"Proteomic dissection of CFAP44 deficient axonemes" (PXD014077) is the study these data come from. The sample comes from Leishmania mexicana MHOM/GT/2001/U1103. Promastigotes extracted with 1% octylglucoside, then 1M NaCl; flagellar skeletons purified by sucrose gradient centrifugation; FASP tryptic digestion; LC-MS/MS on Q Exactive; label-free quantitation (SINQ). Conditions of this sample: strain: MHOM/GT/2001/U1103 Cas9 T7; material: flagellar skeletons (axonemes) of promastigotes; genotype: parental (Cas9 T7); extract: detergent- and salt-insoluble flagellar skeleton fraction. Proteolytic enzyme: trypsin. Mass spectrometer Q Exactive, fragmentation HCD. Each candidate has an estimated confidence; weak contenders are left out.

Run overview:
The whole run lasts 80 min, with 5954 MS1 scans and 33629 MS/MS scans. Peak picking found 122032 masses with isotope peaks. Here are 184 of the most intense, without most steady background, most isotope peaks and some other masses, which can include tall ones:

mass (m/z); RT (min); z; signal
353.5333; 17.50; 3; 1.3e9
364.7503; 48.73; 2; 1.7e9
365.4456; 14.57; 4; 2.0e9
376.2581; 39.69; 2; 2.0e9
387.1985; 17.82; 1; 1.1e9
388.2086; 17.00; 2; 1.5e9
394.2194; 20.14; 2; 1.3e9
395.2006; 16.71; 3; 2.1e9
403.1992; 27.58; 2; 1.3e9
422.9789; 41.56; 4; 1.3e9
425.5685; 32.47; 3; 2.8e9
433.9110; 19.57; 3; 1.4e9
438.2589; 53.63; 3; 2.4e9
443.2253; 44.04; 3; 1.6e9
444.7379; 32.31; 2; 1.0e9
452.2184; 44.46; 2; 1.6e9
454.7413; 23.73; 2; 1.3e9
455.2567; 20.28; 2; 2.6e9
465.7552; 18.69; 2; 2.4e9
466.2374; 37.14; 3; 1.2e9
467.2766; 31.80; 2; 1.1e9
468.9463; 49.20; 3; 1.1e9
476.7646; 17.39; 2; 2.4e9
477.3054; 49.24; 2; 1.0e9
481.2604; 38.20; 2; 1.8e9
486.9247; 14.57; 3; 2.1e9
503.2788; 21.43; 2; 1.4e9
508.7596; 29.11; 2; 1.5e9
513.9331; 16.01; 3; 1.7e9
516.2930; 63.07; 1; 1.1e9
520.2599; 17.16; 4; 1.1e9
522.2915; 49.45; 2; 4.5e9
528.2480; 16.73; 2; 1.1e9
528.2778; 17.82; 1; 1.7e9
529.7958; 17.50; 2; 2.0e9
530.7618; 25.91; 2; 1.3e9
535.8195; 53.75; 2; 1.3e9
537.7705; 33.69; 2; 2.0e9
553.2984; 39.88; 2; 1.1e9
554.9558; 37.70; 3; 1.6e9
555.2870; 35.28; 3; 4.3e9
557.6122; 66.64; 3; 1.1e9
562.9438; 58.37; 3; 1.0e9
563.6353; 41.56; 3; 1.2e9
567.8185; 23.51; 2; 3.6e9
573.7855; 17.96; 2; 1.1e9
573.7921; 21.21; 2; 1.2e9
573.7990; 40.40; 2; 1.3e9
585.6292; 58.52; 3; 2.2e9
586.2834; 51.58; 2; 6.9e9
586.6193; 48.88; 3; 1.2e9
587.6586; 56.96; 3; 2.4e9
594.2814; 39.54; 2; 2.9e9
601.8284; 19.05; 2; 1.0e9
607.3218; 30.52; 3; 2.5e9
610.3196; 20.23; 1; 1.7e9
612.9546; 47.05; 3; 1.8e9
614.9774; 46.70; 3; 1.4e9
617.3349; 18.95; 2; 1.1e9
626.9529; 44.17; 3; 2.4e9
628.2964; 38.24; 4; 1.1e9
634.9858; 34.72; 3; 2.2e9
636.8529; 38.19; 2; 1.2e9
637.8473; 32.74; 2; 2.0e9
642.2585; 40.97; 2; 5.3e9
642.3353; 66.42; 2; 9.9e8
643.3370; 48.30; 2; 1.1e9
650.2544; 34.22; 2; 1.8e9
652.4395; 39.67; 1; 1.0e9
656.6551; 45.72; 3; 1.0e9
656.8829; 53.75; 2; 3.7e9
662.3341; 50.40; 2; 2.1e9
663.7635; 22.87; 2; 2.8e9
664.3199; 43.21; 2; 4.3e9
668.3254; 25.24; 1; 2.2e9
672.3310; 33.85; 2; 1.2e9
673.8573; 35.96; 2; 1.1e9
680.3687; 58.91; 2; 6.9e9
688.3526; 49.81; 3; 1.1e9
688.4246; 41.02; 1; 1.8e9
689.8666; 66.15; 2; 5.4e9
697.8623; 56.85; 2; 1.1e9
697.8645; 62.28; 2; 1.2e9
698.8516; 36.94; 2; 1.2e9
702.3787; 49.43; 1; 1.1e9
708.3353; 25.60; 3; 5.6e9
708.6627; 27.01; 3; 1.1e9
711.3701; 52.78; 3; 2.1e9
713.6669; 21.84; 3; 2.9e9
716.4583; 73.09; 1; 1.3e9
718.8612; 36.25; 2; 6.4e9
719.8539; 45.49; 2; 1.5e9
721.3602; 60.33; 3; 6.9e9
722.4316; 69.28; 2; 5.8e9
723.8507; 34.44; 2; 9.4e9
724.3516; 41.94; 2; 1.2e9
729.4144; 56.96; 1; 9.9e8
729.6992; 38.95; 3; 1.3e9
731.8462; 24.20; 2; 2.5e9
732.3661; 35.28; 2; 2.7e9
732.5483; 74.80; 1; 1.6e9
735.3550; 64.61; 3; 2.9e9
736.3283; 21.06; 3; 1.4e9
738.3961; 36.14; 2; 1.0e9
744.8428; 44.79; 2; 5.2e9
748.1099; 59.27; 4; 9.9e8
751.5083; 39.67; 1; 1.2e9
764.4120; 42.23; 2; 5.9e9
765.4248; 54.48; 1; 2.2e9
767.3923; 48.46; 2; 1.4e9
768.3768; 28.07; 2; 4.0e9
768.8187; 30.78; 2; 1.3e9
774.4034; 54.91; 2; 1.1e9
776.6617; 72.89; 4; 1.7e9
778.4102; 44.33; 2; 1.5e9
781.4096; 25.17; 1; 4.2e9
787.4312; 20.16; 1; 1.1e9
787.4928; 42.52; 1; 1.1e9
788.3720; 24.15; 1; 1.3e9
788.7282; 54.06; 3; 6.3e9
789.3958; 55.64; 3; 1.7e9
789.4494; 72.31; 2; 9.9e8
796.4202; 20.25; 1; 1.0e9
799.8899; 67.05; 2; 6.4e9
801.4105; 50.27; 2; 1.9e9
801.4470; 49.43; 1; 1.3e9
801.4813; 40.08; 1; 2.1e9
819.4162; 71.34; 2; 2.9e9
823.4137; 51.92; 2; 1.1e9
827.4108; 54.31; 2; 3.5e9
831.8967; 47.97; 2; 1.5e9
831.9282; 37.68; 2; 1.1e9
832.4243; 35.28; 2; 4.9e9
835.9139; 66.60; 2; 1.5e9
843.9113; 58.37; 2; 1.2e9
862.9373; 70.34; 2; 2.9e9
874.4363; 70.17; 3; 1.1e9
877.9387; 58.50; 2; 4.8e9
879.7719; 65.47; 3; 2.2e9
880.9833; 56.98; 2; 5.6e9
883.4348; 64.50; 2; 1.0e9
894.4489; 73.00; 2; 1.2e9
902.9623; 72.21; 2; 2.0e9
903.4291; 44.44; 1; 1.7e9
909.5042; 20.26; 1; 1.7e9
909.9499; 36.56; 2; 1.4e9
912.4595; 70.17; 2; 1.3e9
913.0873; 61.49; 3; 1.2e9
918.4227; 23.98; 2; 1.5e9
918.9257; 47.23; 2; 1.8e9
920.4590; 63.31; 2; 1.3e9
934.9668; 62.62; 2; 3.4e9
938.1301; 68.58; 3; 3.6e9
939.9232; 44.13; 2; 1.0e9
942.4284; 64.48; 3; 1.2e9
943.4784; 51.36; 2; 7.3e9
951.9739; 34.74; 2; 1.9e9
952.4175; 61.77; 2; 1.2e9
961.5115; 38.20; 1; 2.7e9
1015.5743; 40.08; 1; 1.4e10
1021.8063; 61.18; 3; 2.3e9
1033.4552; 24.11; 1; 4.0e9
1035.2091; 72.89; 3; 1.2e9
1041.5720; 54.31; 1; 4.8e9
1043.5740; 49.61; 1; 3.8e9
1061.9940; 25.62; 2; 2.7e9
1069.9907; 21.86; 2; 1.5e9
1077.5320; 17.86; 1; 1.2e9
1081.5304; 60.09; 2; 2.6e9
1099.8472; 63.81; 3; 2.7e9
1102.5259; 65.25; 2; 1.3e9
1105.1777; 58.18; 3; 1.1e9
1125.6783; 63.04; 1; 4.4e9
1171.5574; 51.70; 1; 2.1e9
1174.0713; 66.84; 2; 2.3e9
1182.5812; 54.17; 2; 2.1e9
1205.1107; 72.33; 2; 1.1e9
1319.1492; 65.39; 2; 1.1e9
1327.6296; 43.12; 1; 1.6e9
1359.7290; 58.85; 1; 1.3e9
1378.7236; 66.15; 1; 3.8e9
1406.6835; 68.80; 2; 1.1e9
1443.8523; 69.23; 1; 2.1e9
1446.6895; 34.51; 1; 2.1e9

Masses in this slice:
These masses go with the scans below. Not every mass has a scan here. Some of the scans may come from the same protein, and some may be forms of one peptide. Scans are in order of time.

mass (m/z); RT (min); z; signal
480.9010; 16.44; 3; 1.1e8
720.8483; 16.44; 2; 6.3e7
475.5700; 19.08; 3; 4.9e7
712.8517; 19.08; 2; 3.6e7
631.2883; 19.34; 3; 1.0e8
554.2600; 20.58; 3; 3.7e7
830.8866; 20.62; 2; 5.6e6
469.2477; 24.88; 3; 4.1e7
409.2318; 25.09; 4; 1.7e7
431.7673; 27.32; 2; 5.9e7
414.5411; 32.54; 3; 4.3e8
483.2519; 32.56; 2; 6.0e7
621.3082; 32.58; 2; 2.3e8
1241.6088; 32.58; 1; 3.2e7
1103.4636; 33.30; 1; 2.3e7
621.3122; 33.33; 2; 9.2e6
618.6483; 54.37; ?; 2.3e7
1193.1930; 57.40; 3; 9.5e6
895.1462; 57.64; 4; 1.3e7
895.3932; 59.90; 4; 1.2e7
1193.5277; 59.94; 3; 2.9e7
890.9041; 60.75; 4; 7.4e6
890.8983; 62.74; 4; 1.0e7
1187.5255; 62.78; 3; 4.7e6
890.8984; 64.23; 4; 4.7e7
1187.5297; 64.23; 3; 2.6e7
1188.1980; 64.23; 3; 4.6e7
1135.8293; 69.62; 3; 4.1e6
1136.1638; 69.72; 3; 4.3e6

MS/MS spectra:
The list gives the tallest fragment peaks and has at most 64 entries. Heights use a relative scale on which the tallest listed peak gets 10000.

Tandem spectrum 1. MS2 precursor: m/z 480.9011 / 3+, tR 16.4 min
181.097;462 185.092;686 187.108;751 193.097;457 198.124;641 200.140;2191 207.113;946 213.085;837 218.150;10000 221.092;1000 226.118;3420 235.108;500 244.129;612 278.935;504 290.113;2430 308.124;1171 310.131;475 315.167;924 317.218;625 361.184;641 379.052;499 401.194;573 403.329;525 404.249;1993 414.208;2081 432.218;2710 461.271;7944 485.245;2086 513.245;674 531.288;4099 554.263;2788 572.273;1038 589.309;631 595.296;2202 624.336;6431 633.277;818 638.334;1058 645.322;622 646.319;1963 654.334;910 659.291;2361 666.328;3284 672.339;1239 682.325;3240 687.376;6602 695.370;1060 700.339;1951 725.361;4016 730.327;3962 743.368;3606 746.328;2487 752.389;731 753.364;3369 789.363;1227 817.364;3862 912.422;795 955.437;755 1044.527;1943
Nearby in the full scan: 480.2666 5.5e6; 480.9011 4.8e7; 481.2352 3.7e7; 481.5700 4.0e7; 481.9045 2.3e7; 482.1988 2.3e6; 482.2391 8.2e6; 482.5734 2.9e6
Leading candidate: SPM(+15.99)RGGSGAYGSVAK, probability 99%
Protein: Flagellum targeting protein kharon1 (LMXM_36_5850, E9AU20)
Peak annotations: 185.092 is b2, 200.140 is y2-H2O, 218.150 is y2, 226.118 is internal GSV-H2O, 244.129 is internal GSV, 290.113 is internal YGS-H2O, 308.124 is internal YGS, 315.167 is internal GSVA, 317.218 is y3, 401.194 is internal PM(+15.99)R, 404.249 is y4, 461.271 is y5, 624.336 is y6, 682.325 is b8-CH4SO, 695.370 is y7, 746.328 is b8, 752.389 is y8, 753.364 is b9-CH4SO, 789.363 is a9, 817.364 is b9
Apparently also in the isolation window: RQEASQPDVAADR (3+, m/z 481.57): 361.184 is y3, 414.208 is b3, 432.218 is y4, 485.245 is b4, 531.288 is y5, 646.319 is y6, 700.339 is b6, 743.368 is y7, 912.422 is b8

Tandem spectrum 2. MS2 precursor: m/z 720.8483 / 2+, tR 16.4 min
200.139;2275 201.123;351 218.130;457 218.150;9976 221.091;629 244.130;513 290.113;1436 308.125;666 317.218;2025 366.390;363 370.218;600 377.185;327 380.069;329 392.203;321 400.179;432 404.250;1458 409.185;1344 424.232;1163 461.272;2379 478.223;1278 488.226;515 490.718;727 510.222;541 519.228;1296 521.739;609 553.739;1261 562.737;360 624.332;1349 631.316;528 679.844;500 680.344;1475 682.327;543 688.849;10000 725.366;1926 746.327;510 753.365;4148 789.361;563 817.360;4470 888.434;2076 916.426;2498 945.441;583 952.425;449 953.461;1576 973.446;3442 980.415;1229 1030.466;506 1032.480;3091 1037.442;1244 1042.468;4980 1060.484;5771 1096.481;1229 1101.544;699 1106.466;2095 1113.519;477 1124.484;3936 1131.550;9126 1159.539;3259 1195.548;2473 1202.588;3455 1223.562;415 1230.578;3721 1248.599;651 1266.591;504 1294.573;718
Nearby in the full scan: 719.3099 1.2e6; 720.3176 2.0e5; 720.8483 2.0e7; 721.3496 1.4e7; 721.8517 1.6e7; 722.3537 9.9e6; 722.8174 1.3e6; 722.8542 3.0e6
Same neutral mass as scan 1, at another charge and at about the same time. The peaks in common include that scan's b8, b9, y2, y3, y4, y5 and y6.
Leading candidate: SPM(+15.99)RGGSGAYGSVAK, probability 99%
Protein: Flagellum targeting protein kharon1 (LMXM_36_5850, E9AU20)
Peak annotations: 200.139 is y2-H2O, 201.123 is y2-NH3, 218.150 is y2, 244.130 is internal GSV, 290.113 is internal YGS-H2O, 308.125 is internal YGS, 317.218 is y3, 400.179 is b9-H2O^2+, 404.250 is y4, 409.185 is b9^2+, 424.232 is b4-CH4SO, 461.272 is y5, 488.226 is b4, 490.718 is b10^2+, 510.222 is b11-H2O^2+, 519.228 is b11^2+, 553.739 is b12-H2O^2+, 562.737 is b12^2+, 624.332 is y6, 682.327 is b8-CH4SO, 688.849 is precursor-CH4SO^2+, 746.327 is b8, 753.365 is b9-CH4SO, 789.361 is a9, 817.360 is b9, 916.426 is b10-CH4SO, 952.425 is a10, 953.461 is y11, 973.446 is b11-CH4SO, 980.415 is b10, 1037.442 is b11, 1060.484 is b12-CH4SO, 1096.481 is a12, 1106.466 is b12-H2O, 1124.484 is b12, 1195.548 is a13, 1223.562 is b13, 1230.578 is b14-CH4SO, 1266.591 is a14, 1294.573 is b14

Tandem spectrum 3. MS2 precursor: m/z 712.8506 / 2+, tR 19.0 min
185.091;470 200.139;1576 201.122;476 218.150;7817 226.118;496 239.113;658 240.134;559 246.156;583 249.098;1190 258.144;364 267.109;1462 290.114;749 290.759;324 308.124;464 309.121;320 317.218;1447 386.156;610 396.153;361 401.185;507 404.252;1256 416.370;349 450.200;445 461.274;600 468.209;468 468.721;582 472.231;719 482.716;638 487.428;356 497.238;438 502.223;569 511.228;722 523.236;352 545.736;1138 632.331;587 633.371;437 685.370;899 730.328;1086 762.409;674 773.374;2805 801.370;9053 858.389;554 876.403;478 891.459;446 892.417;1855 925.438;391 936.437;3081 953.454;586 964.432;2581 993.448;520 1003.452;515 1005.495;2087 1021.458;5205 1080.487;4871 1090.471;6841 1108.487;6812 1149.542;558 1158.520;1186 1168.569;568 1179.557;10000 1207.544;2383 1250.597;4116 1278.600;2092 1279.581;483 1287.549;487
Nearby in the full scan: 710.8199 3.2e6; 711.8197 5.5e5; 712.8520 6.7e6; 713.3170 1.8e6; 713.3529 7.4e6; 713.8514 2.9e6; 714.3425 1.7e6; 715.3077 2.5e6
Relative to scan 1, the neutral mass is about 15.99 Da lighter. The peaks in common include that scan's b2, y2, y3, y4 and y5. Moved by the same mass: scan 1's b8 to 730.328, b9 to 801.370.
Leading candidate: SPMRGGSGAYGSVAK, probability 99%
Protein: Flagellum targeting protein kharon1 (LMXM_36_5850, E9AU20)
Peak annotations: 185.091 is b2, 200.139 is y2-H2O, 201.122 is y2-NH3, 218.150 is y2, 240.134 is internal SVA-H2O, 258.144 is internal SVA, 290.114 is internal YGS-H2O, 308.124 is internal YGS, 317.218 is y3, 401.185 is b9^2+, 404.252 is y4, 461.274 is y5, 468.721 is y11-NH3^2+, 472.231 is b4, 482.716 is b10^2+, 502.223 is b11-H2O^2+, 511.228 is b11^2+, 545.736 is b12-H2O^2+, 730.328 is b8, 773.374 is a9, 801.370 is b9, 936.437 is y11-NH3, 953.454 is y11, 964.432 is b10, 1003.452 is b11-H2O, 1021.458 is b11, 1080.487 is a12, 1090.471 is b12-H2O, 1108.487 is b12, 1179.557 is a13, 1207.544 is b13, 1250.597 is a14, 1278.600 is b14

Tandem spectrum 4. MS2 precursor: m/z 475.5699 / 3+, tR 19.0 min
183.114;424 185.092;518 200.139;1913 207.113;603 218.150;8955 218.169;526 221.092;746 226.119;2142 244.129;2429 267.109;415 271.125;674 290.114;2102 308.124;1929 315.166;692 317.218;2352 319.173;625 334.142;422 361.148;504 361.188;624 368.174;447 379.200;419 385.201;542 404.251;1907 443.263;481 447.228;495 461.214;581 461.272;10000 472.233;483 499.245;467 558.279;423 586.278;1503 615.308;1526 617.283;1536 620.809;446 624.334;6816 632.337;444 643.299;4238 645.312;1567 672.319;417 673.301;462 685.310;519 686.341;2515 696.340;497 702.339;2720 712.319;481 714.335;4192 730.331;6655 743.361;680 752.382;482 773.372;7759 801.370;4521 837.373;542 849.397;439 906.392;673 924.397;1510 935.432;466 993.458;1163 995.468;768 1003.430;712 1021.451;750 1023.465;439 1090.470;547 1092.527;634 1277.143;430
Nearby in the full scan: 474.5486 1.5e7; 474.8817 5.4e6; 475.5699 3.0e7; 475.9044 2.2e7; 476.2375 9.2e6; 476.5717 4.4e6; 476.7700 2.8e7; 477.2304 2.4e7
The same neutral mass as scan 3, at another charge and at about the same time. Recurring here: that scan's b4, b8, b9, b11, y2, y3, y4 and y5.
Leading candidate: SPMRGGSGAYGSVAK, probability 99%
Protein: Flagellum targeting protein kharon1 (LMXM_36_5850, E9AU20)
Peak annotations: 185.092 is b2, 200.139 is y2-H2O, 218.150 is y2, 221.092 is internal YG, 226.119 is internal GSV-H2O, 244.129 is internal GSV, 290.114 is internal YGS-H2O, 308.124 is internal YGS, 315.166 is internal GSVA, 317.218 is y3, 385.201 is internal PMR, 404.251 is y4, 443.263 is y5-H2O, 461.272 is y5, 472.233 is b4, 499.245 is internal PMRGG, 558.279 is a6, 586.278 is b6, 620.809 is y13^2+, 624.334 is y6, 645.312 is a7, 673.301 is b7, 702.339 is a8, 712.319 is b8-H2O, 730.331 is b8, 773.372 is a9, 801.370 is b9, 993.458 is a11, 1021.451 is b11, 1090.470 is b12-H2O

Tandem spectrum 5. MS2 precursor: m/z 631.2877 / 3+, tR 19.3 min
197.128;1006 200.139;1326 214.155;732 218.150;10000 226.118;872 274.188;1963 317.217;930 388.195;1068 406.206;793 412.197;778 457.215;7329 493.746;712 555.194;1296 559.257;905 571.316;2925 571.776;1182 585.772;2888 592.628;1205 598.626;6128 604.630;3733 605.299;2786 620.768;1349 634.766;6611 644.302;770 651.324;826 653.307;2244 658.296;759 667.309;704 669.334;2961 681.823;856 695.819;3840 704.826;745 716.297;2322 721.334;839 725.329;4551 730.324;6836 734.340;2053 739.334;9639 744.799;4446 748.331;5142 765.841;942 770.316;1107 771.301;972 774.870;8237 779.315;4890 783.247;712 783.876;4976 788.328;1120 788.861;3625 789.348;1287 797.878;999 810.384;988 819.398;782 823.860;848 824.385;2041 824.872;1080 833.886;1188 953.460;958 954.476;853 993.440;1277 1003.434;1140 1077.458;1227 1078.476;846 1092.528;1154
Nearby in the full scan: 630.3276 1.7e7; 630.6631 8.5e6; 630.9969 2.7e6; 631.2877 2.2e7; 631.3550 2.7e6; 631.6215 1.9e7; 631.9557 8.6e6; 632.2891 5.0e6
Compared with scan 3, the neutral mass is about 467.15 Da heavier. Shared peaks include scan 3's y2, y3 and y11. Shifted by that mass, divided by the ion's charge: that scan's b9^2+ to 634.766 (b13^2+ here), b10^2+ to 716.297 (b14^2+ here), b11^2+ to 744.799 (b15^2+ here).
Leading candidate: GSSRS(+79.97)PMRGGSGAYGSVAK, probability 85%; or GSS(+79.97)RSPMRGGSGAYGSVAK, probability 10%; or GS(+79.97)SRSPMRGGSGAYGSVAK, probability 5%
Same sequence; the site is what is uncertain.
Protein: Flagellum targeting protein kharon1 (LMXM_36_5850, E9AU20)
Peak annotations (first sequence): 200.139 is y2-H2O, 218.150 is y2, 317.217 is y3, 388.195 is b4, 457.215 is b5-H3PO4, 555.194 is b5, 585.772 is b13-H3PO4^2+, 598.626 is precursor-H3PO4^3+, 634.766 is b13^2+, 667.309 is b14-H3PO4^2+, 669.334 is y14^2+, 695.819 is b15-H3PO4^2+, 716.297 is b14^2+, 739.334 is b16-H3PO4^2+, 744.799 is b15^2+, 779.315 is b16-H2O^2+, 788.328 is b16^2+, 788.861 is b17-H3PO4^2+, 824.385 is b18-H3PO4^2+, 953.460 is y11, 1092.528 is y12-NH3

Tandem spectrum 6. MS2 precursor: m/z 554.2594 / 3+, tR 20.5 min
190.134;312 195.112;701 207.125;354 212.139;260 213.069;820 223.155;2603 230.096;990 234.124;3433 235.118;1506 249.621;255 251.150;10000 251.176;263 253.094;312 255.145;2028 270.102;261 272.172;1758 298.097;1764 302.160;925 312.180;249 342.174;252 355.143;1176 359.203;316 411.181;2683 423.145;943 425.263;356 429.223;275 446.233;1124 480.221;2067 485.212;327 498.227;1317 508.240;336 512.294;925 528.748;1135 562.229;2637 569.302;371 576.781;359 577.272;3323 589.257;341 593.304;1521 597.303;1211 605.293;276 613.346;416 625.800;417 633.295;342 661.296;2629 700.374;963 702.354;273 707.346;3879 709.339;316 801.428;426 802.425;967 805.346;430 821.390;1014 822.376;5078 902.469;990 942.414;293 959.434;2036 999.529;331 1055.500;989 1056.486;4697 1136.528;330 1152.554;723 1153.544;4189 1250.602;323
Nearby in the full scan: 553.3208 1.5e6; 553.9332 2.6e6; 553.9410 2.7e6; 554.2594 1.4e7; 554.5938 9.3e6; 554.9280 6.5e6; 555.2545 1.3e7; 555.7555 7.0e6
Leading candidate: LHC(+57.02)PPPHN(+0.98)NFSSPR, probability 98%
Protein: Flagellum targeting protein kharon1 (LMXM_36_5850, E9AU20)
Peak annotations: 195.112 is internal PP, 207.125 is internal PH-CO, 223.155 is a2, 235.118 is internal PH, 251.150 is b2, 253.094 is internal HN(+0.98), 255.145 is y2-NH3, 270.102 is internal HC(+57.02)-CO, 272.172 is y2, 298.097 is internal HC(+57.02), 342.174 is y3-NH3, 355.143 is internal C(+57.02)PP, 359.203 is y3, 411.181 is b3, 429.223 is internal PPPH, 446.233 is y4, 480.221 is y8^2+, 508.240 is b4, 528.748 is y9^2+, 577.272 is y10^2+, 593.304 is y5, 605.293 is b5, 625.800 is y11^2+, 707.346 is y6, 805.346 is y7-NH3, 821.390 is b7-H2O, 822.376 is y7, 942.414 is y8-NH3, 959.434 is y8, 1056.486 is y9, 1136.528 is y10-NH3, 1153.544 is y10, 1250.602 is y11

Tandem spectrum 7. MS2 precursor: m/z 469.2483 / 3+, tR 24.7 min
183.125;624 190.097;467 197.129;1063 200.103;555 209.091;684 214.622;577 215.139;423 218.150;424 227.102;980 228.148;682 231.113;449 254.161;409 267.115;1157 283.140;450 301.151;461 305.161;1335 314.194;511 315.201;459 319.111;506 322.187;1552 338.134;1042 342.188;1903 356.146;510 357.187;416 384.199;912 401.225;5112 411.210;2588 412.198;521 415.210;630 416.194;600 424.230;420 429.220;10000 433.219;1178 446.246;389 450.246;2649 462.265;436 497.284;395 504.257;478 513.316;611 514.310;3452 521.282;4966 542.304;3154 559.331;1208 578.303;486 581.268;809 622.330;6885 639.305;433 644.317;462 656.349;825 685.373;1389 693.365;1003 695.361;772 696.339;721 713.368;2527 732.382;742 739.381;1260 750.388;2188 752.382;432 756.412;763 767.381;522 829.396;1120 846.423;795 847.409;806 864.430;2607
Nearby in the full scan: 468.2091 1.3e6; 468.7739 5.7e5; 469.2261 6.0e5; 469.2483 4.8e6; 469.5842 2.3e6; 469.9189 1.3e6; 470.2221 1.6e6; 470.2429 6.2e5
Leading candidate: RANSINGATAQFR, probability 99%
Protein: Flagellum targeting protein kharon1 (LMXM_36_5850, E9AU20)
Peak annotations: 200.103 is internal AQ, 228.148 is b2, 283.140 is internal TAQ-H2O, 301.151 is internal TAQ, 305.161 is y2-NH3, 314.194 is a3, 322.187 is y2, 342.188 is b3, 357.187 is b7^2+, 401.225 is a4, 411.210 is b4-H2O, 412.198 is b4-NH3, 429.220 is b4, 433.219 is y3-NH3, 450.246 is y3, 504.257 is y4-NH3, 514.310 is a5, 521.282 is y4, 542.304 is b5, 622.330 is y5, 656.349 is b6, 685.373 is a7, 693.365 is y6, 695.361 is b7-H2O, 696.339 is b7-NH3, 713.368 is b7, 732.382 is y7-H2O, 750.388 is y7, 767.381 is b8-NH3, 846.423 is y8-H2O, 847.409 is y8-NH3, 864.430 is y8

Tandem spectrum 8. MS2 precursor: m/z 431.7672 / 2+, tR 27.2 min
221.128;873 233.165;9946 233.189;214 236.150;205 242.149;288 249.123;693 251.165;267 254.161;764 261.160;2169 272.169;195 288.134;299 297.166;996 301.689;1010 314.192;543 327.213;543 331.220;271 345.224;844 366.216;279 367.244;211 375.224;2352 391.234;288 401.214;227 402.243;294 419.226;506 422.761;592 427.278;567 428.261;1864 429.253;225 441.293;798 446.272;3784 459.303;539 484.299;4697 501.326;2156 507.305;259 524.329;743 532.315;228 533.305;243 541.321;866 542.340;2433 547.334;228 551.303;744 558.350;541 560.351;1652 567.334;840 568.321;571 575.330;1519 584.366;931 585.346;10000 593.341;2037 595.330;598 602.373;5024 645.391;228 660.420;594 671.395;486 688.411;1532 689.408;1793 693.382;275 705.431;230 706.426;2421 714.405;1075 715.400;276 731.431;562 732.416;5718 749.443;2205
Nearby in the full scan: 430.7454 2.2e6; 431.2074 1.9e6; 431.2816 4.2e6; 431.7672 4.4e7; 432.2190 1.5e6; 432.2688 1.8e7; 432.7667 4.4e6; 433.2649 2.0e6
Leading candidate: LFTGIRR, probability 99%
Protein: Flagellum targeting protein kharon1 (LMXM_36_5850, E9AU20)
Peak annotations: 221.128 is internal FT-CO, 233.165 is a2, 249.123 is internal FT, 251.165 is y4^2+, 261.160 is b2, 301.689 is y5^2+, 314.192 is y2-NH3, 327.213 is internal GIR, 331.220 is y2, 366.216 is y6-H2O^2+, 375.224 is y6^2+, 391.234 is a4, 401.214 is b4-H2O, 419.226 is b4, 422.761 is precursor-H2O^2+, 427.278 is y3-NH3, 428.261 is internal TGIR, 484.299 is y4-NH3, 501.326 is y4, 532.315 is b5, 584.366 is y5-H2O, 585.346 is y5-NH3, 602.373 is y5, 660.420 is a6, 671.395 is b6-NH3, 688.411 is b6, 731.431 is y6-H2O, 732.416 is y6-NH3, 749.443 is y6

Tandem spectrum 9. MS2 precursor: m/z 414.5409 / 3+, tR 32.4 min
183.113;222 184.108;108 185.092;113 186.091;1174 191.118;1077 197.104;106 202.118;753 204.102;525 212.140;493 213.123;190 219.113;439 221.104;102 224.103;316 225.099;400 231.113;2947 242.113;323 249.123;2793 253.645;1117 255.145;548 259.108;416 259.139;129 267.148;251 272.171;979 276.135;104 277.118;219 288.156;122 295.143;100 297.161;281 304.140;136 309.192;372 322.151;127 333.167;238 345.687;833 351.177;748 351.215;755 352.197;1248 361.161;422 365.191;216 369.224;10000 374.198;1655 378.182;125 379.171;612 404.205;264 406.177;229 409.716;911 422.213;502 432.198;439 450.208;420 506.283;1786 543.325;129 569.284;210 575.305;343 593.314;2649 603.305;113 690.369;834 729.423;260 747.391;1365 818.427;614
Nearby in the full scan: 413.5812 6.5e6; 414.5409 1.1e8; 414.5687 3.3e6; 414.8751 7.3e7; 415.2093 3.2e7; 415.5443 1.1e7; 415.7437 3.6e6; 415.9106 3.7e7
Leading candidate: EFFAGPSHPPR, probability 99%
Protein: Flagellum targeting protein kharon1 (LMXM_36_5850, E9AU20)
Peak annotations: 185.092 is internal PS, 191.118 is internal FA-CO, 197.104 is internal SH-CO, 219.113 is internal FA, 224.103 is internal GPS-H2O, 225.099 is internal SH, 242.113 is internal GPS, 249.123 is a2, 253.645 is y4^2+, 255.145 is y2-NH3, 259.108 is b2-H2O, 267.148 is internal FF-CO, 272.171 is y2, 276.135 is internal FAG, 277.118 is b2, 288.156 is y5-H2O^2+, 295.143 is internal FF, 297.161 is y5^2+, 304.140 is internal PSH-H2O, 322.151 is internal PSH, 345.687 is y6^2+, 351.215 is y3-H2O, 352.197 is y3-NH3, 365.191 is y7-H2O^2+, 369.224 is y3, 374.198 is y7^2+, 379.171 is internal GPSH, 406.177 is b3-H2O, 409.716 is y8^2+, 506.283 is y4, 575.305 is y5-H2O, 593.314 is y5, 690.369 is y6, 747.391 is y7, 818.427 is y8

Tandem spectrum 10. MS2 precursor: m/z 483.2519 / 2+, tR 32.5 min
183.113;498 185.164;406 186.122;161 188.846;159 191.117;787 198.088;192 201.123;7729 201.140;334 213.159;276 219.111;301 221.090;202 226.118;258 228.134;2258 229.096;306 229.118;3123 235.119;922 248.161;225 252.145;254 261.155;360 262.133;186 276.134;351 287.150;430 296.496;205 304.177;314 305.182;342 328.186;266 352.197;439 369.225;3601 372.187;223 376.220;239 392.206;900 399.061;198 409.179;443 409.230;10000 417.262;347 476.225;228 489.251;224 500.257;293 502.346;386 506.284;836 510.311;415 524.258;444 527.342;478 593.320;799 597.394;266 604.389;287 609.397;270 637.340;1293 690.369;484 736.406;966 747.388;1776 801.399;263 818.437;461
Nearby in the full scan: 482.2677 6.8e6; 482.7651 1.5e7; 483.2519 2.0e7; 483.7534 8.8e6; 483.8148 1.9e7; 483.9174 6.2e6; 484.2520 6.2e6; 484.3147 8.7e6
Relative to scan 9, this peptide measures about 276.11 Da lighter. The two peak together, so the shorter may have broken off the longer in the ion source. The peaks in common include that scan's y3, y4, y5, y6, y7 and y8.
Leading candidate: FAGPSHPPR, probability 99%
Protein: Flagellum targeting protein kharon1 (LMXM_36_5850, E9AU20)
Peak annotations: 191.117 is a2, 219.111 is b2, 226.118 is internal AGP, 276.134 is b3, 352.197 is y3-NH3, 369.225 is y3, 489.251 is y4-NH3, 506.284 is y4, 593.320 is y5, 690.369 is y6, 747.388 is y7, 801.399 is y8-NH3, 818.437 is y8

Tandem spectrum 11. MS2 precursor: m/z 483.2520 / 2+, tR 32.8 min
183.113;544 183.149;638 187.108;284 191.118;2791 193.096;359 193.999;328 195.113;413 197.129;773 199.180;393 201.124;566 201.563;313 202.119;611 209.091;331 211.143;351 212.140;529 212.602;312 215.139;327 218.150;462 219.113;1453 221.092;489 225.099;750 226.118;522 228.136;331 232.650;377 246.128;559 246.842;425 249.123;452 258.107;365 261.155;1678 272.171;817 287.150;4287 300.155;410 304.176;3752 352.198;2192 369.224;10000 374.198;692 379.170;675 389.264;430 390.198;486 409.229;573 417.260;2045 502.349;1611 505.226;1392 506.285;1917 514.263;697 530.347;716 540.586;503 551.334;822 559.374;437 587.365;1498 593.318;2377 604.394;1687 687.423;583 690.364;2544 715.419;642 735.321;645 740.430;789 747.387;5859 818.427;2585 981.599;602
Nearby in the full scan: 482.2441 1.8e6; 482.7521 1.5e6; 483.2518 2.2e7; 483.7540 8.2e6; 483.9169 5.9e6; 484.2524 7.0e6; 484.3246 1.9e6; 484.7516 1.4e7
The same precursor as scan 10 and at about the same time. Shared peaks include scan 10's b2, y3, y4, y5, y6, y7 and y8.
Leading candidate: FAGPSHPPR, probability 99%
Protein: Flagellum targeting protein kharon1 (LMXM_36_5850, E9AU20)
Peak annotations: 191.118 is a2, 195.113 is internal PP, 219.113 is b2, 225.099 is internal SH, 226.118 is internal AGP, 272.171 is y2, 352.198 is y3-NH3, 369.224 is y3, 374.198 is y7^2+, 379.170 is internal GPSH, 506.285 is y4, 593.318 is y5, 690.364 is y6, 747.387 is y7, 818.427 is y8

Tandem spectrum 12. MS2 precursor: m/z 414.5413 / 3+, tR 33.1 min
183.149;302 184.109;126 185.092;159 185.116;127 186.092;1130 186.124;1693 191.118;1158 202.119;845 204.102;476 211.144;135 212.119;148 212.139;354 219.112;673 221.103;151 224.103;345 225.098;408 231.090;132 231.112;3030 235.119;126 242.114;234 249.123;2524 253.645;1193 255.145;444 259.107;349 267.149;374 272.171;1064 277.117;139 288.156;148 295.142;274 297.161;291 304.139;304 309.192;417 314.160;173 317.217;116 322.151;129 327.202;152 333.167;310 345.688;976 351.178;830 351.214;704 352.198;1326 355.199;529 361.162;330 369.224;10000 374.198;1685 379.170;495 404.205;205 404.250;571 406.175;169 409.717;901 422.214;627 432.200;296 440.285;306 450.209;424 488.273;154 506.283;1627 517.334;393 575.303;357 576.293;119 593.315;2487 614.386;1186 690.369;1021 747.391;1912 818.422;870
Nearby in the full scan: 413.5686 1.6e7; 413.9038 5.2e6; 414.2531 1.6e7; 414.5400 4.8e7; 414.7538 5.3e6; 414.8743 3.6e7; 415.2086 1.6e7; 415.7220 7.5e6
Same precursor as scan 9. Recurring here: scan 9's y5, y5^2+, y6, y6^2+, y7, y7^2+, y8 and y8^2+.
Leading candidate: EFFAGPSHPPR, probability 99%
Protein: Flagellum targeting protein kharon1 (LMXM_36_5850, E9AU20)
Peak annotations: 185.092 is internal PS, 185.116 is y3^2+, 191.118 is internal FA-CO, 219.112 is internal FA, 224.103 is internal GPS-H2O, 225.098 is internal SH, 235.119 is internal HP, 242.114 is internal GPS, 249.123 is a2, 253.645 is y4^2+, 255.145 is y2-NH3, 259.107 is b2-H2O, 267.149 is internal FF-CO, 272.171 is y2, 277.117 is b2, 288.156 is y5-H2O^2+, 295.142 is internal FF, 297.161 is y5^2+, 304.139 is internal PSH-H2O, 322.151 is internal PSH, 345.688 is y6^2+, 351.214 is y3-H2O, 352.198 is y3-NH3, 369.224 is y3, 374.198 is y7^2+, 379.170 is internal GPSH, 406.175 is b3-H2O, 409.717 is y8^2+, 488.273 is y4-H2O, 506.283 is y4, 575.303 is y5-H2O, 576.293 is y5-NH3, 593.315 is y5, 690.369 is y6, 747.391 is y7, 818.422 is y8

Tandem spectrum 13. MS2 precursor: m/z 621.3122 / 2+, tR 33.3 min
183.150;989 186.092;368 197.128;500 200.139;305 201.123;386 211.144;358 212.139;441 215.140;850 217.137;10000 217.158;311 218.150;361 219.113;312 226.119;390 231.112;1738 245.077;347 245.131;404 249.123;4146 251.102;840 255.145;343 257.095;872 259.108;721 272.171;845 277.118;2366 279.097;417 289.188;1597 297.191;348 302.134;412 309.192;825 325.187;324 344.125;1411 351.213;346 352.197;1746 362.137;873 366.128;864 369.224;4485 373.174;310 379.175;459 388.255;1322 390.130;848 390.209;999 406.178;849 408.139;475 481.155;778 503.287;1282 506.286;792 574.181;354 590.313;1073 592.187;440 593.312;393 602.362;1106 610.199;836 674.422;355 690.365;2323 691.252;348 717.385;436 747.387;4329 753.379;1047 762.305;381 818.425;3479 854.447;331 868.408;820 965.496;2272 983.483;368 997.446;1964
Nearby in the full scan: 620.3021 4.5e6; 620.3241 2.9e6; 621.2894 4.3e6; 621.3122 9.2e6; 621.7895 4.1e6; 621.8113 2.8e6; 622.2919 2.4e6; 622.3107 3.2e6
The same neutral mass as scan 12, at another charge and at about the same time. Recurring here: that scan's b2, y2, y3, y4, y5, y6, y7 and y8.
Leading candidate: EFFAGPSHPPR, probability 90%
Protein: Flagellum targeting protein kharon1 (LMXM_36_5850, E9AU20)
Peak annotations: 219.113 is internal FA, 226.119 is internal AGP, 249.123 is a2, 255.145 is y2-NH3, 259.108 is b2-H2O, 272.171 is y2, 277.118 is b2, 351.213 is y3-H2O, 352.197 is y3-NH3, 369.224 is y3, 379.175 is internal GPSH, 406.178 is b3-H2O, 506.286 is y4, 593.312 is y5, 690.365 is y6, 747.387 is y7, 818.425 is y8, 965.496 is y9

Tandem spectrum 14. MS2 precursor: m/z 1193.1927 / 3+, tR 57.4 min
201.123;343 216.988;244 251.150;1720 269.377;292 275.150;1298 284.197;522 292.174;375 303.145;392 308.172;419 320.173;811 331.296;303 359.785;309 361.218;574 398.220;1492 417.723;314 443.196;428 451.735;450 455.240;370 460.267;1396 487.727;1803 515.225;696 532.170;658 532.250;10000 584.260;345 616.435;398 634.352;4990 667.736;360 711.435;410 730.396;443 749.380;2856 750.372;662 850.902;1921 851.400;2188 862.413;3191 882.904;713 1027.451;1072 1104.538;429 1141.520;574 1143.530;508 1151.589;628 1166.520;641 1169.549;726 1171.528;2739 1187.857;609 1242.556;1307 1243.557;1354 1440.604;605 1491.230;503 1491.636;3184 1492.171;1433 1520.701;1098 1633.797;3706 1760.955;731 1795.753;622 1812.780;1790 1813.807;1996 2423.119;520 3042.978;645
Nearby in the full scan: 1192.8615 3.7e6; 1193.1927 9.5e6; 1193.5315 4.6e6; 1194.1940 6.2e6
Leading candidate: RYPN(+0.98)GNRDSVGAM(+15.99)LTDEYFMTNYDDSTITGR with an M+1 precursor, probability 90%
Protein: Flagellum targeting protein kharon1 (LMXM_36_5850, E9AU20)
Peak annotations: 292.174 is a2, 303.145 is b2-NH3, 320.173 is b2, 487.727 is b8^2+, 515.225 is b4-NH3, 532.250 is b4, 634.352 is y6, 749.380 is y7, 882.904 is b16^2+, 1141.520 is y10, 1143.530 is b10-NH3, 1171.528 is precursor-CH4SO^3+, 1242.556 is y11, 1243.557 is y11 13C, 1795.753 is y15-NH3, 1812.780 is y15

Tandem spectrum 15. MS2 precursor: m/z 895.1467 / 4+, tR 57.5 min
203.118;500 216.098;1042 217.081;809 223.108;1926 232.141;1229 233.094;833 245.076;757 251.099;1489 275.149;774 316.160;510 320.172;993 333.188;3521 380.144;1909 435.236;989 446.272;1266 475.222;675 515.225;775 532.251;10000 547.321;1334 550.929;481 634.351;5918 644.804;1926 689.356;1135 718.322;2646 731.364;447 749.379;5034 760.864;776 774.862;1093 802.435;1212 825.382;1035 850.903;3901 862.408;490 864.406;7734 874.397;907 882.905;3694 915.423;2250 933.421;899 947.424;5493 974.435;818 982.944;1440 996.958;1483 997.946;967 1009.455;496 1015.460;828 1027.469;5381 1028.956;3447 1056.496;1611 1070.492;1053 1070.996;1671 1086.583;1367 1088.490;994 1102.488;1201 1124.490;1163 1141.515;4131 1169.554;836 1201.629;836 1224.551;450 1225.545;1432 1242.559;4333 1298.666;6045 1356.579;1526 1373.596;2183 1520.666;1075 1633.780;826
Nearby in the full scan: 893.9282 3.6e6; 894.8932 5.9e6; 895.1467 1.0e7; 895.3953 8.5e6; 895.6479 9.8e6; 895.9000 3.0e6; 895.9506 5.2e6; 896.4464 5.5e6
Leading candidate: RYPN(+0.98)GNRDSVGAM(+15.99)LTDEYFMTNYDDSTITGR with an M+1 precursor, probability 90%
Protein: Flagellum targeting protein kharon1 (LMXM_36_5850, E9AU20)
Peak annotations: 216.098 is internal TN, 217.081 is internal TD, 232.141 is y2, 233.094 is internal MT, 245.076 is internal DE, 316.160 is y3-NH3, 320.172 is b2, 333.188 is y3, 446.272 is y4, 515.225 is b4-NH3, 532.251 is b4, 547.321 is y5, 634.351 is y6, 644.804 is b12^2+, 718.322 is b13^2+, 731.364 is y7-H2O, 749.379 is y7, 774.862 is b14^2+, 825.382 is b15^2+, 864.406 is y8, 874.397 is b16-NH3^2+, 882.905 is b16^2+, 947.424 is b17^2+, 974.435 is b8, 1009.455 is y9-H2O, 1027.469 is y9, 1028.956 is b18^2+, 1102.488 is b19^2+, 1124.490 is y10-NH3, 1141.515 is y10, 1224.551 is y11-H2O, 1225.545 is y11-H2O 13C, 1242.559 is y11, 1356.579 is y12-NH3, 1373.596 is y12, 1520.666 is y13

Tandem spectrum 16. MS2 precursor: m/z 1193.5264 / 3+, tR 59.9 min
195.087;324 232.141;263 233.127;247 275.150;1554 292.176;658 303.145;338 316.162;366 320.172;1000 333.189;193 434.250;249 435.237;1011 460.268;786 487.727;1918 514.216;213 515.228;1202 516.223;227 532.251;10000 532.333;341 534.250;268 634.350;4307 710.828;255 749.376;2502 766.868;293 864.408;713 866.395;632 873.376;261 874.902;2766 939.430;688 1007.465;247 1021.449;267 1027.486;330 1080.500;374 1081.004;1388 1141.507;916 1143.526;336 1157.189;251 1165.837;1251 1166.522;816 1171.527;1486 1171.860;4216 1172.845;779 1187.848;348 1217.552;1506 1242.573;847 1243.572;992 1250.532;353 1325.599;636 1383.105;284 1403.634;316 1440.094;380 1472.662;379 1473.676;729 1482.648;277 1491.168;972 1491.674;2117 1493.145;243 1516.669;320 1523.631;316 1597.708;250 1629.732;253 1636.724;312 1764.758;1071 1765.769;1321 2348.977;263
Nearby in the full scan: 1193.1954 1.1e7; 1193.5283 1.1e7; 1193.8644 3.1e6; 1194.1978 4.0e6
Leading candidate: RYPN(+0.98)GNRDSVGAM(+15.99)LTDEYFMTNYDDSTITGR with an M+2 precursor, probability 85%; or anything else, probability 15%
Protein: Flagellum targeting protein kharon1 (LMXM_36_5850, E9AU20)
Peak annotations: 232.141 is y2, 292.176 is a2, 303.145 is b2-NH3, 316.162 is y3-NH3, 320.172 is b2, 333.189 is y3, 487.727 is b8^2+, 515.228 is b4-NH3, 532.251 is b4, 634.350 is y6, 749.376 is y7, 864.408 is y8, 1027.486 is y9, 1141.507 is y10, 1143.526 is b10-NH3, 1171.527 is precursor-CH4SO^3+, 1171.860 is precursor-CH4SO^3+ 13C, 1217.552 is b11, 1242.573 is y11, 1243.572 is y11 13C

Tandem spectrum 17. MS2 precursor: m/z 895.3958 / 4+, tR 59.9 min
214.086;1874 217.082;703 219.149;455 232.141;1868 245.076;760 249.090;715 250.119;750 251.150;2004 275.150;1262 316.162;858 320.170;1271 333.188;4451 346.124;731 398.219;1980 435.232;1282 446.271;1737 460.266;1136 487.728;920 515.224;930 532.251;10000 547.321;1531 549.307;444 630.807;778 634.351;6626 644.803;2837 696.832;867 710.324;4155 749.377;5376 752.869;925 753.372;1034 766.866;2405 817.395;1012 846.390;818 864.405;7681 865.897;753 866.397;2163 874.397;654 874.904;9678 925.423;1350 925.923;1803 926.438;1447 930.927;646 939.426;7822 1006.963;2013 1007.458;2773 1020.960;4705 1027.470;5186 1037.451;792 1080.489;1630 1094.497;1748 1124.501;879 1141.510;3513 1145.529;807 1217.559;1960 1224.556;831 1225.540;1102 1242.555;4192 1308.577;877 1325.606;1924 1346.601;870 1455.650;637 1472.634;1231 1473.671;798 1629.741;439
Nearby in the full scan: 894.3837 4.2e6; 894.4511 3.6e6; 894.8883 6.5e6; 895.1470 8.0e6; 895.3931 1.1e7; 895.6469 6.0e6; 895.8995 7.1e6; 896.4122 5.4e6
Leading candidate: RYPN(+0.98)GNRDSVGAMLTDEYFM(+15.99)TNYDDSTITGR with an M+2 precursor, probability 90%
Protein: Flagellum targeting protein kharon1 (LMXM_36_5850, E9AU20)
Peak annotations: 217.082 is internal TD, 232.141 is y2, 245.076 is internal DE, 249.090 is internal M(+15.99)T, 316.162 is y3-NH3, 320.170 is b2, 333.188 is y3, 346.124 is internal TDE, 446.271 is y4, 487.728 is b8^2+, 515.224 is b4-NH3, 532.251 is b4, 547.321 is y5, 634.351 is y6, 644.803 is b12^2+, 710.324 is b13^2+, 749.377 is y7, 766.866 is b14^2+, 817.395 is b15^2+, 846.390 is y8-H2O, 864.405 is y8, 865.897 is b16-H2O^2+, 866.397 is b16-NH3^2+, 874.904 is b16^2+, 939.426 is b17^2+, 1020.960 is b18^2+, 1027.470 is y9, 1094.497 is b19^2+, 1141.510 is y10, 1217.559 is b11, 1224.556 is y11-H2O, 1225.540 is y11-NH3, 1242.555 is y11

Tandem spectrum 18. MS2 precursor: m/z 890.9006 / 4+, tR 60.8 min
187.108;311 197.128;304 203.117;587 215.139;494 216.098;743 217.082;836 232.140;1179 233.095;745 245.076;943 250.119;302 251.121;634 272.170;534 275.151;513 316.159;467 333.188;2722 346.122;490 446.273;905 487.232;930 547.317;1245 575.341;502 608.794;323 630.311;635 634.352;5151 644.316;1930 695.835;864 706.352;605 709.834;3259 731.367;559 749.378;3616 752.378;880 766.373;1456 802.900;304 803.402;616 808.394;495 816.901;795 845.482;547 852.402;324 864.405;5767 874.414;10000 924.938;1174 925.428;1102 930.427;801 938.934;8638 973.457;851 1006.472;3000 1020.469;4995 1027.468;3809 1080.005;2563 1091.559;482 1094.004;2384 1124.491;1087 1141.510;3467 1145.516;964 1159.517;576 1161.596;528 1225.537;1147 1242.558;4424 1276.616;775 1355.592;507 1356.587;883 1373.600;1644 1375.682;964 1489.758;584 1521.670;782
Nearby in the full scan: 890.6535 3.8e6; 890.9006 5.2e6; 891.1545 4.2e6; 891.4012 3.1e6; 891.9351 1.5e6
Leading candidate: RYPNGNRDSVGAMLTDEYFMTNYDDSTITGR with an M+1 precursor, probability 99%
Protein: Flagellum targeting protein kharon1 (LMXM_36_5850, E9AU20)
Peak annotations: 187.108 is internal SV, 197.128 is internal LT-H2O, 215.139 is internal LT, 216.098 is internal TN, 217.082 is internal TD, 232.140 is y2, 233.095 is internal MT, 245.076 is internal DE, 316.159 is y3-NH3, 333.188 is y3, 346.122 is internal TDE, 446.273 is y4, 487.232 is b8^2+, 547.317 is y5, 608.794 is b11^2+, 634.352 is y6, 644.316 is b12^2+, 709.834 is b13^2+, 731.367 is y7-H2O, 749.378 is y7, 766.373 is b14^2+, 816.901 is b15^2+, 864.405 is y8, 874.414 is b16^2+, 930.427 is b17-NH3^2+, 938.934 is b17^2+, 973.457 is b8, 1020.469 is b18^2+, 1027.468 is y9, 1094.004 is b19^2+, 1124.491 is y10-NH3, 1141.510 is y10, 1159.517 is b20^2+, 1225.537 is y11-NH3, 1242.558 is y11, 1355.592 is y12-H2O, 1356.587 is y12-H2O 13C, 1373.600 is y12

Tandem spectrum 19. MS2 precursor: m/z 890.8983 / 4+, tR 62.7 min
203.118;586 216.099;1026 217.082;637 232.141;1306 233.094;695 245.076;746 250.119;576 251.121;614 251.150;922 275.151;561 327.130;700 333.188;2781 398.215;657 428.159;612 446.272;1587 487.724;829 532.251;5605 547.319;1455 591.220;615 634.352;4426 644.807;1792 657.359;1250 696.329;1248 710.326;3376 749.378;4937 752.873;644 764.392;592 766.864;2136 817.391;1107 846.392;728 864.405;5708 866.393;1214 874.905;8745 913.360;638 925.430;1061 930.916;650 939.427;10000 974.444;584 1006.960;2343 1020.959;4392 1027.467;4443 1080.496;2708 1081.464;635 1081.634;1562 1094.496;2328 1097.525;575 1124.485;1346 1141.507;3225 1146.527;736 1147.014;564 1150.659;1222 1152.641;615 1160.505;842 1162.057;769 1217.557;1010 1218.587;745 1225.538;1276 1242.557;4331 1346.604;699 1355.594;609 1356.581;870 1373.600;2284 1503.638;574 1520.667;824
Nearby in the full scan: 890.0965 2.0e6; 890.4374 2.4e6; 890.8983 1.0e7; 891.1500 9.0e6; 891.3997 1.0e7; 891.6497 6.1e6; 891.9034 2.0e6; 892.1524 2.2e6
Leading candidate: RYPN(+0.98)GNRDSVGAMLTDEYFMTNYDDSTITGR, probability 95%
Protein: Flagellum targeting protein kharon1 (LMXM_36_5850, E9AU20)
Peak annotations: 216.099 is internal TN, 217.082 is internal TD, 232.141 is y2, 233.094 is internal MT, 245.076 is internal DE, 333.188 is y3, 446.272 is y4, 487.724 is b8^2+, 532.251 is b4, 547.319 is y5, 634.352 is y6, 644.807 is b12^2+, 710.326 is b13^2+, 749.378 is y7, 766.864 is b14^2+, 817.391 is b15^2+, 846.392 is y8-H2O, 864.405 is y8, 866.393 is b16-NH3^2+, 874.905 is b16^2+, 930.916 is b17-NH3^2+, 939.427 is b17^2+, 974.444 is b8, 1020.959 is b18^2+, 1027.467 is y9, 1094.496 is b19^2+, 1124.485 is y10-NH3, 1141.507 is y10, 1217.557 is b11, 1225.538 is y11-NH3, 1242.557 is y11, 1355.594 is y12-H2O, 1356.581 is y12-NH3, 1373.600 is y12, 1503.638 is y13-NH3, 1520.667 is y13

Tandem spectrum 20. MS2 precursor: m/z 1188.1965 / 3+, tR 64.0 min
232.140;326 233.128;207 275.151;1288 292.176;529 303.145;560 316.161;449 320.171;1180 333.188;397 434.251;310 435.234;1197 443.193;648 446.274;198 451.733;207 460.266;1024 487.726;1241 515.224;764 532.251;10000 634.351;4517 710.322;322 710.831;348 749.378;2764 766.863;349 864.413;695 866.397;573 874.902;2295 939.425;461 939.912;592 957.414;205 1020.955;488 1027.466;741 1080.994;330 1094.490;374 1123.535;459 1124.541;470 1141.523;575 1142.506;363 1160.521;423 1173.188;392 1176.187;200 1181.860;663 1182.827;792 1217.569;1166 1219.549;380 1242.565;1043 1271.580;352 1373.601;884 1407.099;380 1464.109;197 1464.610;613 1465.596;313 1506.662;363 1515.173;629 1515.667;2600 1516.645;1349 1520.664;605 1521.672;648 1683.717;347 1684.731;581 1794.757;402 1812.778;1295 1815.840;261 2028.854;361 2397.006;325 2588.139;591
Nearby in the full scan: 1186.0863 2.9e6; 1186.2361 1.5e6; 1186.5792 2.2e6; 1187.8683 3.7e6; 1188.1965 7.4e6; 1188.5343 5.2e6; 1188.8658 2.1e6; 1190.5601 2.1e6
Leading candidate: RYPN(+0.98)GNRDSVGAMLTDEYFMTNYDDSTITGR with an M+2 precursor, probability 90%
Protein: Flagellum targeting protein kharon1 (LMXM_36_5850, E9AU20)
Peak annotations: 232.140 is y2, 292.176 is a2, 303.145 is b2-NH3, 316.161 is y3-NH3, 320.171 is b2, 333.188 is y3, 446.274 is y4, 487.726 is b8^2+, 515.224 is b4-NH3, 532.251 is b4, 634.351 is y6, 710.322 is b13^2+, 749.378 is y7, 766.863 is b14^2+, 864.413 is y8, 866.397 is b16-NH3^2+, 874.902 is b16^2+, 939.425 is b17^2+, 957.414 is b8-NH3, 1020.955 is b18^2+, 1027.466 is y9, 1094.490 is b19^2+, 1141.523 is y10, 1181.860 is precursor-NH3^3+, 1217.569 is b11, 1242.565 is y11, 1271.580 is b12-NH3, 1373.601 is y12, 1464.109 is b25^2+, 1464.610 is b25^2+ 13C, 1506.662 is y27-NH3^2+, 1515.173 is y27^2+, 1515.667 is y27^2+ 13C, 1520.664 is y13, 1521.672 is y13 13C, 1683.717 is y14, 1684.731 is b30-H2O^2+, 1794.757 is y15-H2O, 1812.778 is y15, 2028.854 is y17

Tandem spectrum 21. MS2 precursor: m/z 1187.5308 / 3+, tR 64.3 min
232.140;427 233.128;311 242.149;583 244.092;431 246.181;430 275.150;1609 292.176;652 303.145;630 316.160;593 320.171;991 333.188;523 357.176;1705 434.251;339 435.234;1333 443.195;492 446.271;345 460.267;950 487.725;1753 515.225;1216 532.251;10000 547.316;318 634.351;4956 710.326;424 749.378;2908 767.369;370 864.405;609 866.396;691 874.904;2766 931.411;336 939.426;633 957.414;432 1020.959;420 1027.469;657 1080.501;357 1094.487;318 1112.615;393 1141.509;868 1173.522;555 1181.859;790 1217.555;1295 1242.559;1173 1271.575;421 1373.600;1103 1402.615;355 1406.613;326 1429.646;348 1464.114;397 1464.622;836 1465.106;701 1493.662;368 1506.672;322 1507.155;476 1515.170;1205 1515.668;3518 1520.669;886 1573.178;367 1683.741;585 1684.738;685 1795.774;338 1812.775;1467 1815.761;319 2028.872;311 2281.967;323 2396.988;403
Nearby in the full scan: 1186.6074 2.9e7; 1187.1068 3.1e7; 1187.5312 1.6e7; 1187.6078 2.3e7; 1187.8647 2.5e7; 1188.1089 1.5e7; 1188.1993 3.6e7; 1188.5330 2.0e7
Same neutral mass as scan 19, in a different charge state, but 2 min later. The peaks in common include scan 19's y6, y7, y8, y9, y10, y11, y12 and y13.
Leading candidate: RYPN(+0.98)GNRDSVGAMLTDEYFMTNYDDSTITGR, probability 99%
Protein: Flagellum targeting protein kharon1 (LMXM_36_5850, E9AU20)
Peak annotations: 232.140 is y2, 292.176 is a2, 303.145 is b2-NH3, 316.160 is y3-NH3, 320.171 is b2, 333.188 is y3, 446.271 is y4, 487.725 is b8^2+, 515.225 is b4-NH3, 532.251 is b4, 547.316 is y5, 634.351 is y6, 710.326 is b13^2+, 749.378 is y7, 864.405 is y8, 866.396 is b16-NH3^2+, 874.904 is b16^2+, 939.426 is b17^2+, 957.414 is b8-NH3, 1020.959 is b18^2+, 1027.469 is y9, 1094.487 is b19^2+, 1141.509 is y10, 1181.859 is precursor-NH3^3+, 1217.555 is b11, 1242.559 is y11, 1271.575 is b12-NH3, 1373.600 is y12, 1402.615 is b13-NH3, 1406.613 is b24^2+, 1429.646 is y25^2+, 1464.114 is b25^2+, 1464.622 is b25^2+ 13C, 1515.170 is y27^2+, 1515.668 is y27^2+ 13C, 1520.669 is y13, 1683.741 is y14, 1684.738 is b30-H2O^2+, 1812.775 is y15

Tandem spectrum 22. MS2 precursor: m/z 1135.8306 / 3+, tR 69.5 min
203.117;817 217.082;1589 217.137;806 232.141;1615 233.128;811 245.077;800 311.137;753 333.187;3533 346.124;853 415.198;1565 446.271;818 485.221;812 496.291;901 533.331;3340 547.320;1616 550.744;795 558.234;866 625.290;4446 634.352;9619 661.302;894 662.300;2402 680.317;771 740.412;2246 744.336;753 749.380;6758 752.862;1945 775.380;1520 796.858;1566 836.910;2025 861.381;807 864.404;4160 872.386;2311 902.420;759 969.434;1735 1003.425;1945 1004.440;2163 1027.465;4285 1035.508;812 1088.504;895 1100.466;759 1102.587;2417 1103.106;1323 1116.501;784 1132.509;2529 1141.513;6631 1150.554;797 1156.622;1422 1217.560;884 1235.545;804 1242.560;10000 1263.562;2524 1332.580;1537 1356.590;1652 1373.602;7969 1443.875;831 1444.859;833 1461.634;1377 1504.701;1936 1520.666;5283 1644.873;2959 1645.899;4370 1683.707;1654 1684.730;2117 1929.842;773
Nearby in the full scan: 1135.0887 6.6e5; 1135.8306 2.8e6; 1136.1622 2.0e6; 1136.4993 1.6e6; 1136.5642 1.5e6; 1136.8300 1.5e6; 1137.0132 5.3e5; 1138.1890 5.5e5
Leading candidate: YPN(+0.98)GNRDSVGAMLTDEYFMTNYDDSTITGR with an M+1 precursor, probability 75%; or YPNGN(+0.98)RDSVGAMLTDEYFMTNYDDSTITGR with an M+1 precursor, probability 15%
Protein: Flagellum targeting protein kharon1 (LMXM_36_5850, E9AU20)
Peak annotations (first sequence): 217.082 is internal TD, 232.141 is y2, 233.128 is a2, 245.077 is internal DE, 311.137 is internal YF, 333.187 is y3, 346.124 is internal TDE, 446.271 is y4, 547.320 is y5, 558.234 is b11-NH3^2+, 634.352 is y6, 749.380 is y7, 796.858 is b15^2+, 861.381 is b16^2+, 864.404 is y8, 1004.440 is b9, 1027.465 is y9, 1132.509 is b11, 1141.513 is y10, 1235.545 is a12, 1242.560 is y11, 1263.562 is b12, 1356.590 is y12-NH3, 1373.602 is y12, 1520.666 is y13, 1683.707 is y14

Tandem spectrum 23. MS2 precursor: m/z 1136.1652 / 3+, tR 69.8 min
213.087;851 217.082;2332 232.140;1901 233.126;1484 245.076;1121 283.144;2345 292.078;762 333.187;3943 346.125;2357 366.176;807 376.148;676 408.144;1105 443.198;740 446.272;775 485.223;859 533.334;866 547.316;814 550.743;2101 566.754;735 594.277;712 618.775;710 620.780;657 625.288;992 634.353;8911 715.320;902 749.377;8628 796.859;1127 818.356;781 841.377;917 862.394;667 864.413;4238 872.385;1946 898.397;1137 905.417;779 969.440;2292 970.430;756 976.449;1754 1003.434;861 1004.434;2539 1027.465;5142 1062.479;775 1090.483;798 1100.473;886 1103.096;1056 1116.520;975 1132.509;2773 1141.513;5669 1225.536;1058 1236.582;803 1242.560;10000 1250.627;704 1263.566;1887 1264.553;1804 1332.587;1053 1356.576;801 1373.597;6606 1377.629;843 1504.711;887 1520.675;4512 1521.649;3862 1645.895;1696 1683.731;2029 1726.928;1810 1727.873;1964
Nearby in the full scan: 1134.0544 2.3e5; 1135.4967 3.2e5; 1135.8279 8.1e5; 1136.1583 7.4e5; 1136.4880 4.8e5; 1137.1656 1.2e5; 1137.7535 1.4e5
Leading candidate: YPN(+0.98)GNRDSVGAMLTDEYFMTNYDDSTITGR with an M+2 precursor, probability 85%; or anything else, probability 15%
Protein: Flagellum targeting protein kharon1 (LMXM_36_5850, E9AU20)
Peak annotations: 213.087 is internal PN(+0.98), 217.082 is internal TD, 232.140 is y2, 233.126 is a2, 245.076 is internal DE, 333.187 is y3, 346.125 is internal TDE, 376.148 is b3, 443.198 is internal N(+0.98)GNR, 446.272 is y4, 547.316 is y5, 566.754 is b11^2+, 634.353 is y6, 749.377 is y7, 796.859 is b15^2+, 818.356 is b7, 864.413 is y8, 976.449 is a9, 1004.434 is b9, 1027.465 is y9, 1062.479 is y18-H2O^2+, 1132.509 is b11, 1141.513 is y10, 1225.536 is y11-NH3, 1242.560 is y11, 1263.566 is b12, 1356.576 is y12-NH3, 1373.597 is y12, 1520.675 is y13, 1683.731 is y14

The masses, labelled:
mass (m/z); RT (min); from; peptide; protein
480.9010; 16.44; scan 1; SPM(+15.99)RGGSGAYGSVAK; Flagellum targeting protein kharon1 (E9AU20)
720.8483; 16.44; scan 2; SPM(+15.99)RGGSGAYGSVAK; Flagellum targeting protein kharon1 (E9AU20)
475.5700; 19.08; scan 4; SPMRGGSGAYGSVAK; Flagellum targeting protein kharon1 (E9AU20)
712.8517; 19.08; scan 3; SPMRGGSGAYGSVAK; Flagellum targeting protein kharon1 (E9AU20)
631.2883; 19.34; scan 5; GSSRS(+79.97)PMRGGSGAYGSVAK (site uncertain); Flagellum targeting protein kharon1 (E9AU20)
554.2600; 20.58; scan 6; LHC(+57.02)PPPHN(+0.98)NFSSPR; Flagellum targeting protein kharon1 (E9AU20)
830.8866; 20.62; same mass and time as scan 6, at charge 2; LHC(+57.02)PPPHN(+0.98)NFSSPR; Flagellum targeting protein kharon1 (E9AU20)
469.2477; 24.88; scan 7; RANSINGATAQFR; Flagellum targeting protein kharon1 (E9AU20)
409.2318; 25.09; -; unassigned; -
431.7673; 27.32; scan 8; LFTGIRR; Flagellum targeting protein kharon1 (E9AU20)
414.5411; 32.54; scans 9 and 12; EFFAGPSHPPR; Flagellum targeting protein kharon1 (E9AU20)
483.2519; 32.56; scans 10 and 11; FAGPSHPPR; Flagellum targeting protein kharon1 (E9AU20)
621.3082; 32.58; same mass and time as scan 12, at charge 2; EFFAGPSHPPR; Flagellum targeting protein kharon1 (E9AU20)
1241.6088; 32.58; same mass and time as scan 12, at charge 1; EFFAGPSHPPR; Flagellum targeting protein kharon1 (E9AU20)
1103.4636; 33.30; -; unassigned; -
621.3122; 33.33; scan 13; EFFAGPSHPPR; Flagellum targeting protein kharon1 (E9AU20)
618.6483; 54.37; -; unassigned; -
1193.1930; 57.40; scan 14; RYPN(+0.98)GNRDSVGAM(+15.99)LTDEYFMTNYDDSTITGR with an M+1 precursor; Flagellum targeting protein kharon1 (E9AU20)
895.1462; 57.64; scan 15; RYPN(+0.98)GNRDSVGAM(+15.99)LTDEYFMTNYDDSTITGR with an M+1 precursor; Flagellum targeting protein kharon1 (E9AU20)
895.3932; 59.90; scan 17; RYPN(+0.98)GNRDSVGAMLTDEYFM(+15.99)TNYDDSTITGR with an M+2 precursor; Flagellum targeting protein kharon1 (E9AU20)
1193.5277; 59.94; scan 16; RYPN(+0.98)GNRDSVGAM(+15.99)LTDEYFMTNYDDSTITGR with an M+2 precursor; Flagellum targeting protein kharon1 (E9AU20)
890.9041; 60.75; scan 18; RYPNGNRDSVGAMLTDEYFMTNYDDSTITGR with an M+1 precursor; Flagellum targeting protein kharon1 (E9AU20)
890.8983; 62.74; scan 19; RYPN(+0.98)GNRDSVGAMLTDEYFMTNYDDSTITGR; Flagellum targeting protein kharon1 (E9AU20)
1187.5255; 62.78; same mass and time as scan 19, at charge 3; RYPN(+0.98)GNRDSVGAMLTDEYFMTNYDDSTITGR; Flagellum targeting protein kharon1 (E9AU20)
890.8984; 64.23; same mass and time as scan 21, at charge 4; RYPN(+0.98)GNRDSVGAMLTDEYFMTNYDDSTITGR; Flagellum targeting protein kharon1 (E9AU20)
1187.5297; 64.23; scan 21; RYPN(+0.98)GNRDSVGAMLTDEYFMTNYDDSTITGR; Flagellum targeting protein kharon1 (E9AU20)
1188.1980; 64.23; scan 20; RYPN(+0.98)GNRDSVGAMLTDEYFMTNYDDSTITGR with an M+2 precursor; Flagellum targeting protein kharon1 (E9AU20)
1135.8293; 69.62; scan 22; YPN(+0.98)GNRDSVGAMLTDEYFMTNYDDSTITGR with an M+1 precursor (uncertain); Flagellum targeting protein kharon1 (E9AU20)
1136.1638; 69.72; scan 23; YPN(+0.98)GNRDSVGAMLTDEYFMTNYDDSTITGR with an M+2 precursor; Flagellum targeting protein kharon1 (E9AU20)

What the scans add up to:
- Scans 1, 2, 3, 4, 5, 6, 7, 8, 9, 10, 11, 12, 13, 14, 15, 16, 17, 18, 19, 20, 21, 22 and 23: 9 peptides of Flagellum targeting protein kharon1 (LMXM_36_5850, E9AU20). These scans cover residues 54-115, 123-141 and 155-167 of its 520 residues.